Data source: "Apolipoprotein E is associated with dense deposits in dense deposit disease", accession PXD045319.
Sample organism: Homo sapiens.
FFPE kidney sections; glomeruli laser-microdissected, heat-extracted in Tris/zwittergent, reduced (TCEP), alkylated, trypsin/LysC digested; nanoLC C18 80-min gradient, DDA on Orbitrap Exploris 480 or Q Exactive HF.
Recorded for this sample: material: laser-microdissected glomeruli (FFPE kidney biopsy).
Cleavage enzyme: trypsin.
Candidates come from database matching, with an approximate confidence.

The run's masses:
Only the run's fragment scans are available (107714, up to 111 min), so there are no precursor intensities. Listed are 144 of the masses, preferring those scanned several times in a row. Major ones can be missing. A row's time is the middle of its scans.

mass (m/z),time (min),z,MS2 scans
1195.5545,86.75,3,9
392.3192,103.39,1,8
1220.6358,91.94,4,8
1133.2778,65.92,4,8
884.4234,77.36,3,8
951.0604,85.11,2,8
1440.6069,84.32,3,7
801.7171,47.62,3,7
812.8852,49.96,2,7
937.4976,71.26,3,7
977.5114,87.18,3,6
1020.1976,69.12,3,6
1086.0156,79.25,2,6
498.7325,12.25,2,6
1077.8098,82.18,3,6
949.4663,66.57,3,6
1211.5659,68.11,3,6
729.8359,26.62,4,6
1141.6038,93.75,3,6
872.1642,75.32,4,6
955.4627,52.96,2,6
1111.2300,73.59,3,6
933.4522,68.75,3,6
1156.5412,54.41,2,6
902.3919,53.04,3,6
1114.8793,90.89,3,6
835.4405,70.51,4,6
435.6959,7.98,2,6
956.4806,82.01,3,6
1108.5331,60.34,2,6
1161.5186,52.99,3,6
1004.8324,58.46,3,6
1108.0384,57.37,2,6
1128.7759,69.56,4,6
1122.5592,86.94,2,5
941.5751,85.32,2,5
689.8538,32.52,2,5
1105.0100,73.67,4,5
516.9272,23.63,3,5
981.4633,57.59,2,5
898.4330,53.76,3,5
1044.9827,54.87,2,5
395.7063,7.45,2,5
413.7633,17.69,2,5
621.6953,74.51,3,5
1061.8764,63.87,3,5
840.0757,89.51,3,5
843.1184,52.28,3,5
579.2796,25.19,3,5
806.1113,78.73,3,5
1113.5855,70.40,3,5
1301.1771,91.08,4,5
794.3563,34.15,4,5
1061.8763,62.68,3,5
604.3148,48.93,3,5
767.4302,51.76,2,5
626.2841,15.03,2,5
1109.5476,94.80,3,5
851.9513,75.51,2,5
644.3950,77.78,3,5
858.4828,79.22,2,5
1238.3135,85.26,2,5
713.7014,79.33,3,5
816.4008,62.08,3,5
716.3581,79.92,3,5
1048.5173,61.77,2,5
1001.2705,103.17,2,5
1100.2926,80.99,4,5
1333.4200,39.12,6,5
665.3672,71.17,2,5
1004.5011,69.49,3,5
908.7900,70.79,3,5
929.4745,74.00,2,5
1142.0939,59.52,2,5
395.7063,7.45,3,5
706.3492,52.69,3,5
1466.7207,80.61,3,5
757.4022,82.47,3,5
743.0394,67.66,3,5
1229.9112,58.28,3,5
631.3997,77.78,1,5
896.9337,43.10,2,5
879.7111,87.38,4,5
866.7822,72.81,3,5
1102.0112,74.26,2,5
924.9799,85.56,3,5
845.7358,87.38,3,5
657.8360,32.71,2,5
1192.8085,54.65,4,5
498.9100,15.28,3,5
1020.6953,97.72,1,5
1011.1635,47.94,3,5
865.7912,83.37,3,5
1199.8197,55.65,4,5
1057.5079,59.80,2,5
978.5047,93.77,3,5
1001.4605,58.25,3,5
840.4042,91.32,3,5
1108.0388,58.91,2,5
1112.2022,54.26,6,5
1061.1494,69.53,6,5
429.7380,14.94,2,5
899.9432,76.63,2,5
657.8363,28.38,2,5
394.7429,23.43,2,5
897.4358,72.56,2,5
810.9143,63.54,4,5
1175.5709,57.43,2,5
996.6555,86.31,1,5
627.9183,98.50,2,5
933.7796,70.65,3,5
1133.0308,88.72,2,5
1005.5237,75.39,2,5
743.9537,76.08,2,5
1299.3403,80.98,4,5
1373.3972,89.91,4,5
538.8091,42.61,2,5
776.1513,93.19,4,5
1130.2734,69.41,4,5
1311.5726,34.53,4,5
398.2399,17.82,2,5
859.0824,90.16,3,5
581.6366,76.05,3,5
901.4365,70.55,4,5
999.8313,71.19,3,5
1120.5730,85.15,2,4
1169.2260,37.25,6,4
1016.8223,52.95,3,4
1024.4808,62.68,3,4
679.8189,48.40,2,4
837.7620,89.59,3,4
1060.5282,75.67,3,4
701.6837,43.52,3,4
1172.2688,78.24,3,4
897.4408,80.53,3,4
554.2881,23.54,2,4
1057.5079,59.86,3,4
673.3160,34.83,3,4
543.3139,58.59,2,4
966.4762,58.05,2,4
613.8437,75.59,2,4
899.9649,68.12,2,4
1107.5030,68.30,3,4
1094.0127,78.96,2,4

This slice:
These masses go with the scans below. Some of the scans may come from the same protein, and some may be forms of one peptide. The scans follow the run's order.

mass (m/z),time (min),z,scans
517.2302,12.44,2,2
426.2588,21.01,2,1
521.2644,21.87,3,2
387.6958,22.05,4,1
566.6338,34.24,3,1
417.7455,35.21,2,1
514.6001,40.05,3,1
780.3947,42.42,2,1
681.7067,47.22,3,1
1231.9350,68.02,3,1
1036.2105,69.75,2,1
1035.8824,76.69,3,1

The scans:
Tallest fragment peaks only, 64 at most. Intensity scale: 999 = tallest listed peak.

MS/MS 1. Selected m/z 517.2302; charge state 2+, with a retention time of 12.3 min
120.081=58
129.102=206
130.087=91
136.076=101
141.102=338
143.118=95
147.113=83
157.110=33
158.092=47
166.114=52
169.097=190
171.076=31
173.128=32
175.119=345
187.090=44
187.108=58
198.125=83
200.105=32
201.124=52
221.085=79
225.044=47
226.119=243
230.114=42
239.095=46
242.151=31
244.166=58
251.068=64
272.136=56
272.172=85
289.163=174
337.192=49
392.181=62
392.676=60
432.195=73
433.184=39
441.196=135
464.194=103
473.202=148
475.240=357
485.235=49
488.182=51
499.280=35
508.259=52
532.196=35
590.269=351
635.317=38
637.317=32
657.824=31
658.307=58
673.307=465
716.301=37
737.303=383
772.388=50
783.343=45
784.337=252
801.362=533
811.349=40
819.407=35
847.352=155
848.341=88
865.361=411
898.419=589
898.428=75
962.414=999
Proposed peptides:
1) APQM(+15.99)DWNR: 99%
Fragment ions: 962.414 -> y7; 898.419 -> y7-CH4SO; 801.362 -> y6-CH4SO; 673.307 -> y5-CH4SO; 865.361 -> y6; 737.303 -> y5; 475.240 -> y3; 590.269 -> y4; 175.119 -> y1; 141.102 -> a2; 226.119 -> internal PQ; 169.097 -> b2; 289.163 -> y2; 847.352 -> y6-H2O; 473.202 -> y7-NH3^2; 848.341 -> y6-NH3; 198.125 -> internal PQ-CO; 272.136 -> y2-NH3; 488.182 -> internal PQM(+15.99)D; 158.092 -> y1-NH3; 433.184 -> y6^2; 157.110 -> y1-H2O

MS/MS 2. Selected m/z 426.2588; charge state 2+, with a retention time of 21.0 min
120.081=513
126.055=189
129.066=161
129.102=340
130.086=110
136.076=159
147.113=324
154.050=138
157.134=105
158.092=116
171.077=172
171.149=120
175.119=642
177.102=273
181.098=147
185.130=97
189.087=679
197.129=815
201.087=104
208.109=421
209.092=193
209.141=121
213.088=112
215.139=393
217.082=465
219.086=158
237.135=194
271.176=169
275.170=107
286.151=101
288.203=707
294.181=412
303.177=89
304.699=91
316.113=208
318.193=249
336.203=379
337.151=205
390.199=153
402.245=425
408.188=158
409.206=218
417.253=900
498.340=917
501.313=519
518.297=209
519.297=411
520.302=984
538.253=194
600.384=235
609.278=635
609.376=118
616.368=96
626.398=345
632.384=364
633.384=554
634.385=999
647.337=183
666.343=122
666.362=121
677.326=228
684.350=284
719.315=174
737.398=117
Proposed peptides:
1) QPQPLLR: 99%
Fragment ions: 498.340 -> y4; 417.253 -> precursor-H2O^2; 288.203 -> y2; 175.119 -> y1; 208.109 -> b2-H2O; 626.398 -> y5; 337.151 -> b3-NH3; 209.092 -> b2-NH3; 271.176 -> y2-NH3; 609.376 -> y5-NH3; 158.092 -> y1-NH3
Further peaks fit a co-eluting peptide: HVVPNEVVVQR (3+), giving 237.135 -> b2; 303.177 -> y2; 336.203 -> b3; 402.245 -> y3; 501.313 -> y4; 600.384 -> y5

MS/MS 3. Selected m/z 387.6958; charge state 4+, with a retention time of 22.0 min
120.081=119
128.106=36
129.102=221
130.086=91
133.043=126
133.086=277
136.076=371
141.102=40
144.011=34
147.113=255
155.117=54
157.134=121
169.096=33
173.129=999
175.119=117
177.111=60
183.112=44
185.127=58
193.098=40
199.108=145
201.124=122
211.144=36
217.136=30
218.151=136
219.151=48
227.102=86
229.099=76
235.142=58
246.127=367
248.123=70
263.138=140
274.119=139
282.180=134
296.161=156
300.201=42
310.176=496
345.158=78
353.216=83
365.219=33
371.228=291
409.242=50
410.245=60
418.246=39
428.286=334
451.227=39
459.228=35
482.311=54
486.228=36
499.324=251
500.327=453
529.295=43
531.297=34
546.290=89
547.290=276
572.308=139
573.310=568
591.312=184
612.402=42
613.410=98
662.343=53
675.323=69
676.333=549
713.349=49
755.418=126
Proposed peptides:
1) KGPQGYGFNLHSDK: 90%
Fragment ions: 136.076 -> immonium Y; 133.086 -> b3-H2O^2; 147.113 -> y1; 129.102 -> y1-H2O; 120.081 -> immonium F; 130.086 -> y1-NH3; 713.349 -> y6; 451.227 -> b5-NH3; 486.228 -> y4; 459.228 -> y8^2; 169.096 -> b2-NH3

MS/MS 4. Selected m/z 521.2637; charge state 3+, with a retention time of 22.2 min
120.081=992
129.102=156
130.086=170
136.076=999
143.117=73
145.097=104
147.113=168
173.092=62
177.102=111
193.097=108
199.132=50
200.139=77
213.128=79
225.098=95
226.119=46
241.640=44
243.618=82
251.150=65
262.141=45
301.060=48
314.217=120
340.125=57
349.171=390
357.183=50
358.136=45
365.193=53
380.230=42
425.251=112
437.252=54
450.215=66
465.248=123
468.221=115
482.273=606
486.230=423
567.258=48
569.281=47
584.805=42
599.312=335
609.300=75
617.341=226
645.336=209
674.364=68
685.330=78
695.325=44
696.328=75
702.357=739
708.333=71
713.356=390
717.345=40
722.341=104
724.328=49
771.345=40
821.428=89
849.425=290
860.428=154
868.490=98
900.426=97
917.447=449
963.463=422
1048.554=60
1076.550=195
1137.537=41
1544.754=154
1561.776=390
Compared with scan 3, this peptide measures about 14.02 Da heavier. Shared peaks include that scan's y1, y4 and y6.
Proposed peptides:
1) K(+14.02)GPQGYGFNLHSDK: 80%
Fragment ions: 136.076 -> immonium Y; 120.081 -> immonium F; 702.357 -> b7; 482.273 -> b5; 917.447 -> y8; 486.230 -> y4; 963.463 -> b9; 1561.776 -> precursor; 713.356 -> y6; 349.171 -> y3; 599.312 -> y5; 849.425 -> b8; 617.341 -> a6; 645.336 -> b6; 1076.550 -> b10; 130.086 -> y1-NH3; 147.113 -> y1; 129.102 -> y1-H2O; 860.428 -> y7; 465.248 -> b5-NH3; 468.221 -> y4-H2O; 425.251 -> b4; 900.426 -> y8-NH3; 225.098 -> internal HS; 821.428 -> a8; 243.618 -> y4^2; 213.128 -> b4^2; 685.330 -> b7-NH3; 200.139 -> b2; 696.328 -> y6-NH3; 708.333 -> b13^2; 674.364 -> a7; 450.215 -> y8-H2O^2; 251.150 -> internal LH; 1048.554 -> a10; 340.125 -> internal HSD; 365.193 -> internal NLH; 357.183 -> y6^2; 226.119 -> internal PQ; 262.141 -> y2; 241.640 -> b5^2; 1137.537 -> y10

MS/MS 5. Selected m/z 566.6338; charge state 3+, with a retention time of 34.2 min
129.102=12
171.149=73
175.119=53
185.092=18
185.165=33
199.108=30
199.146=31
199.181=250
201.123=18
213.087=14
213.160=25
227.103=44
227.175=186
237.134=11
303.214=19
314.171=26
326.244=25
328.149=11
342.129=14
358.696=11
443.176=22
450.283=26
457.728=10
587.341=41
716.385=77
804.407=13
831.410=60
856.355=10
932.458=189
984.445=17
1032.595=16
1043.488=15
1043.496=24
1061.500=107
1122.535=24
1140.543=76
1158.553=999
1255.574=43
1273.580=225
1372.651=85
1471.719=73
Proposed peptides:
1) LLVVDPETDEHFKR: 99%
Fragment ions: 1158.553 -> y9; 199.181 -> a2; 1273.580 -> y10; 932.458 -> y7; 227.175 -> b2; 1061.500 -> y8; 1372.651 -> y11; 716.385 -> y5; 1140.543 -> y9-H2O; 171.149 -> internal VV-CO; 1471.719 -> y12; 831.410 -> y6; 175.119 -> y1; 227.103 -> internal PE; 1255.574 -> y10-H2O; 587.341 -> y4; 185.165 -> internal LV-CO; 199.146 -> internal VV; 199.108 -> internal PE-CO; 450.283 -> y3; 314.171 -> internal VVD; 213.160 -> internal LV; 326.244 -> b3; 443.176 -> internal DPET; 303.214 -> y2; 185.092 -> internal DP-CO; 1043.488 -> y8-H2O; 342.129 -> internal DPE; 213.087 -> internal DP; 358.696 -> y5^2; 328.149 -> internal PET; 457.728 -> y7-H2O^2

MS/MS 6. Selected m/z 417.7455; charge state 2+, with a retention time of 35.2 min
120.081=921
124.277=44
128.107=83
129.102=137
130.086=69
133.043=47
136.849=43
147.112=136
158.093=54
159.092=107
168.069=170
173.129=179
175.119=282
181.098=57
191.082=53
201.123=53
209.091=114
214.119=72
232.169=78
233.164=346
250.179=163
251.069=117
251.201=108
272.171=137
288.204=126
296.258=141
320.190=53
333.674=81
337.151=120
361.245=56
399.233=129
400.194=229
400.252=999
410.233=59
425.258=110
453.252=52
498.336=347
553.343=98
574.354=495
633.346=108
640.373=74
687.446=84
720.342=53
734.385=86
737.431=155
Against scan 2, the neutral mass is about 17.03 Da lighter. The peaks in common include that scan's y1, y2 and y4.
Proposed peptides:
1) (-17.03)-QPQPLLR: 90%
Fragment ions: 498.336 -> y4; 175.119 -> y1; 288.204 -> y2; 337.151 -> b3; 209.091 -> b2; 181.098 -> a2; 158.093 -> y1-NH3; 191.082 -> b2-H2O

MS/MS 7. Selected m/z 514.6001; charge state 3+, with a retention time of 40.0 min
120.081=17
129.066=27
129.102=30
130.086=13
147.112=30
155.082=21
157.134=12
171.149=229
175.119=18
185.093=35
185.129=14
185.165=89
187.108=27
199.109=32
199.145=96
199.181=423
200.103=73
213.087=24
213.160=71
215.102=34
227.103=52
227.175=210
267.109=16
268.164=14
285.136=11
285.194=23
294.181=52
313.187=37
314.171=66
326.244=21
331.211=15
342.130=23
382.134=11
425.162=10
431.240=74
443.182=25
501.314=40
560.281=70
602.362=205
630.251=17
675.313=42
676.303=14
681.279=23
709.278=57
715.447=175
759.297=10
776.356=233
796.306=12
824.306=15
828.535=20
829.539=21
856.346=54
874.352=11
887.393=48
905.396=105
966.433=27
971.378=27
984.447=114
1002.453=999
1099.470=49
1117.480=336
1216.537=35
Compared with scan 5, this peptide measures about 156.10 Da lighter. Recurring here: that scan's b2 and b3. Shifted by that mass: scan 5's y2 to 147.112 (y1 here), y3 to 294.181 (y2 here), y4 to 431.240 (y3 here), y5 to 560.281 (y4 here), y6 to 675.313 (y5 here).
Proposed peptides:
1) LLVVDPETDEHFK: 99%
Fragment ions: 1002.453 -> y8; 199.181 -> a2; 1117.480 -> y9; 776.356 -> y6; 171.149 -> internal VV-CO; 227.175 -> b2; 984.447 -> y8-H2O; 905.396 -> y7; 199.145 -> internal VV; 185.165 -> internal LV-CO; 431.240 -> y3; 213.160 -> internal LV; 560.281 -> y4; 314.171 -> internal VVD; 709.278 -> internal PETDEH; 294.181 -> y2; 227.103 -> internal PE; 1099.470 -> y9-H2O; 887.393 -> y7-H2O; 675.313 -> y5; 1216.537 -> y10; 185.093 -> internal DP-CO; 215.102 -> internal VD; 199.109 -> internal PE-CO; 147.112 -> y1; 129.102 -> y1-H2O; 187.108 -> internal VD-CO; 213.087 -> internal DP; 342.130 -> internal DPE; 326.244 -> b3; 120.081 -> immonium F; 267.109 -> internal EH; 130.086 -> y1-NH3; 285.136 -> internal HF; 382.134 -> internal DEH
Further peaks fit a co-eluting peptide: GAALITAVGVR (2+), giving 129.066 -> b2; 175.119 -> y1; 200.103 -> b3; 313.187 -> b4; 331.211 -> y3; 501.314 -> y5; 602.362 -> y6; 715.447 -> y7; 828.535 -> y8

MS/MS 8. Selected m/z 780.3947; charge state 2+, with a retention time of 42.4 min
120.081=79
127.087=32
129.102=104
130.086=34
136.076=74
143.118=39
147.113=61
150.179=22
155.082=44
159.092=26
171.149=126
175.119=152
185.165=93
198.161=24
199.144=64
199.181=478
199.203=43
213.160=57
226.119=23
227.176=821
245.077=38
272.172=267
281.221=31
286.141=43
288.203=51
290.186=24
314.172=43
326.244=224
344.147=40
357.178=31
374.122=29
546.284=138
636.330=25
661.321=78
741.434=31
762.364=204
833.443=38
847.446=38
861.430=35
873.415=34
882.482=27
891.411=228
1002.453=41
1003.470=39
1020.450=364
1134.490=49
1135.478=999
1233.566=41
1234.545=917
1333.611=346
Proposed peptides:
1) LLVVDQ(+0.98)ETDEELR: 99%
Fragment ions: 1135.478 -> y9; 1234.545 -> y10; 227.176 -> b2; 199.181 -> a2; 1020.450 -> y8; 1333.611 -> y11; 891.411 -> y7; 326.244 -> b3; 762.364 -> y6; 175.119 -> y1; 546.284 -> y4; 171.149 -> internal VV-CO; 185.165 -> internal LV-CO; 661.321 -> y5; 199.144 -> internal VV; 213.160 -> internal LV; 288.203 -> y2; 314.172 -> internal VVD; 344.147 -> internal VDQ(+0.98); 245.077 -> internal DQ(+0.98); 374.122 -> internal DQ(+0.98)E

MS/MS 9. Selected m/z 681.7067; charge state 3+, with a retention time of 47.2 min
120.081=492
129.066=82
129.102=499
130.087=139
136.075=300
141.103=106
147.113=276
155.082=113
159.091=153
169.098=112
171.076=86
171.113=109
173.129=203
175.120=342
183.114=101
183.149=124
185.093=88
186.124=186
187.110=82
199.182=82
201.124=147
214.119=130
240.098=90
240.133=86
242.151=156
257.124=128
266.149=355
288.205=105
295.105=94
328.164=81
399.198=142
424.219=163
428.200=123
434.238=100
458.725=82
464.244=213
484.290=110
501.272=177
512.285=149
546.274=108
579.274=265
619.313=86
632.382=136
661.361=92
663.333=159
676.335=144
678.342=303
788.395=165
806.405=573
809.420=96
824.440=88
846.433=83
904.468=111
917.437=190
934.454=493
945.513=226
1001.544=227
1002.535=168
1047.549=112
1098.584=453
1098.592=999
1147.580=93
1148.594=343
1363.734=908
Proposed peptides:
1) AGAQALPAPPAPPGSQPFLQK: 90%
Fragment ions: 1098.592 -> y10; 1363.734 -> y13; 129.102 -> y1-H2O; 120.081 -> immonium F; 266.149 -> internal PAP; 147.113 -> y1; 1001.544 -> y9; 945.513 -> b11; 501.272 -> y9^2; 512.285 -> b6; 399.198 -> b5; 130.087 -> y1-NH3; 632.382 -> y5; 257.124 -> internal GAQ; 484.290 -> a6; 434.238 -> internal PAPPA; 129.066 -> b2; 328.164 -> b4

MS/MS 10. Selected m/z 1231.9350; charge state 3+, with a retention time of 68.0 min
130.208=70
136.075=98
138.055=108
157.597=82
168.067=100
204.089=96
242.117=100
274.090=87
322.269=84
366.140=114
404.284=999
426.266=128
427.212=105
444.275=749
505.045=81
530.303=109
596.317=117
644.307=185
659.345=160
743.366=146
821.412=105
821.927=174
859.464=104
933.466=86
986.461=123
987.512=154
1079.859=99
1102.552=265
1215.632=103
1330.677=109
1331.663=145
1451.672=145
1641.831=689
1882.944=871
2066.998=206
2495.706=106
Proposed peptides:
1) FPGDQVVN(+0.98)GAGPELSTGPSPGSPTLDIDQSIEQLNR: 90%
Fragment ions: 1882.944 -> y17; 1641.831 -> y14; 1102.552 -> y9; 2066.998 -> y19; 644.307 -> b6; 659.345 -> y5; 987.512 -> y8; 743.366 -> b7; 1451.672 -> b15-H2O; 986.461 -> b10; 530.303 -> y4; 1330.677 -> y11; 821.412 -> y14^2; 859.464 -> y7; 1215.632 -> y10; 933.466 -> y17-NH3^2

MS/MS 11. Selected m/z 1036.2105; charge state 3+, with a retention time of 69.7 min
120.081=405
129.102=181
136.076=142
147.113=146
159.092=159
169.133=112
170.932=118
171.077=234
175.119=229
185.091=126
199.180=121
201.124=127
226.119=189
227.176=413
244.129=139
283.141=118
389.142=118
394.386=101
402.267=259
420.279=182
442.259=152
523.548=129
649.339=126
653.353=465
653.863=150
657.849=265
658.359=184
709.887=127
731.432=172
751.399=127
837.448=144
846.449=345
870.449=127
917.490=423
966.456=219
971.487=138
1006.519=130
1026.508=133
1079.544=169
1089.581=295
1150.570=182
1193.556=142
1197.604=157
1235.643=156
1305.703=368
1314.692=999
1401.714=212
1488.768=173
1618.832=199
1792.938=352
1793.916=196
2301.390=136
Proposed peptides:
1) LLIPERDPLEEIAESSPQTAAN(+0.98)SAAELLK: 90%
Fragment ions: 1314.692 -> y13; 653.353 -> b11^2; 917.490 -> y9; 227.176 -> b2; 1305.703 -> b11; 1792.938 -> b16; 846.449 -> y8; 1089.581 -> y11; 657.849 -> y13^2; 1401.714 -> y14; 226.119 -> internal PQ; 129.102 -> y1-H2O; 1488.768 -> y15; 731.432 -> y7; 147.113 -> y1; 244.129 -> internal TAA; 709.887 -> b12^2; 649.339 -> y13-NH3^2; 185.091 -> internal SP; 199.180 -> a2

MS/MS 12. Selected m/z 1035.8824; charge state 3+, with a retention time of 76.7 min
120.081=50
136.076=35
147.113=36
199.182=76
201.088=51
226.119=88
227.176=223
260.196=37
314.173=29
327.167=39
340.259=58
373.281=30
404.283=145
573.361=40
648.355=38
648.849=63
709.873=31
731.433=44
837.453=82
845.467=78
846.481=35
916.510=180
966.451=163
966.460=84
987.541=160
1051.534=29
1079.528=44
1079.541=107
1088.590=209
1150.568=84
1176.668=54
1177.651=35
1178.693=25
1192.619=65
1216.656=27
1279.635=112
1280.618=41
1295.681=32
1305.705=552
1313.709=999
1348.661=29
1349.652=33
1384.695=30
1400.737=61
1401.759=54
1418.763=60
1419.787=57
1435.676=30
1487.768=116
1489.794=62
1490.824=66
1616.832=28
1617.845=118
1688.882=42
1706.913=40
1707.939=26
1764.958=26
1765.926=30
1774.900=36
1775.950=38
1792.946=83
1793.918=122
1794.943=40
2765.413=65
Compared with scan 11, this peptide measures about 0.98 Da lighter. Shared peaks include scan 11's b2, b11, b16, y1 and y7. Shifted by that mass: scan 11's y8 to 845.467, y9 to 916.510, y11 to 1088.590, y13 to 1313.709, y14 to 1400.737.
Proposed peptides:
1) LLIPERDPLEEIAESSPQTAANSAAELLK: 99%
Fragment ions: 1313.709 -> y13; 1305.705 -> b11; 227.176 -> b2; 1088.590 -> y11; 916.510 -> y9; 987.541 -> y10; 1487.768 -> y15; 226.119 -> internal PQ; 1792.946 -> b16; 845.467 -> y8; 199.182 -> a2; 648.849 -> y13-NH3^2; 1400.737 -> y14; 340.259 -> b3; 1176.668 -> b10; 1401.759 -> b12-NH3; 201.088 -> internal AE; 731.433 -> y7; 1688.882 -> b15-NH3; 573.361 -> y5; 327.167 -> internal PQT; 648.355 -> y13-H2O^2; 260.196 -> y2; 1774.900 -> b16-H2O; 147.113 -> y1; 1295.681 -> y13-H2O; 373.281 -> y3; 314.173 -> internal EIA; 1051.534 -> b19-NH3^2; 1616.832 -> y16; 1216.656 -> y12

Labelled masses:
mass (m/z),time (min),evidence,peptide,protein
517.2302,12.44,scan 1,APQM(+15.99)DWNR,NHERF2
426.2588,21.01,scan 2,QPQPLLR,TNS3
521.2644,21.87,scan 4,K(+14.02)GPQGYGFNLHSDK (uncertain),"NHERF2, if the peptide is right"
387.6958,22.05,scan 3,KGPQGYGFNLHSDK,NHERF2
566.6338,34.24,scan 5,LLVVDPETDEHFKR,NHERF2
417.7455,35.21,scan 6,(-17.03)-QPQPLLR,TNS3
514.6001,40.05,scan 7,LLVVDPETDEHFK,NHERF2
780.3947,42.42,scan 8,LLVVDQ(+0.98)ETDEELR,NHERF2
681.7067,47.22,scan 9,AGAQALPAPPAPPGSQPFLQK,WIPF3
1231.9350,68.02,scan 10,FPGDQVVN(+0.98)GAGPELSTGPSPGSPTLDIDQSIEQLNR,TNS3
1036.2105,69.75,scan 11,LLIPERDPLEEIAESSPQTAAN(+0.98)SAAELLK,TNS3
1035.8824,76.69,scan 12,LLIPERDPLEEIAESSPQTAANSAAELLK,TNS3

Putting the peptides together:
- Scans 1, 3, 5, 7 and 8: 5 peptides of Na(+)/H(+) exchange regulatory cofactor NHE-RF2 (NHERF2, Q15599). These scans cover residues 85-97, 156-169, 225-238 and 322-329 of its 337 residues. Scan 4 may belong here too.
- Scans 2, 6, 10, 11 and 12: 3 peptides of Tensin-3 (TNS3, Q68CZ2). These scans cover residues 562-568, 669-704 and 1278-1306 of its 1445 residues.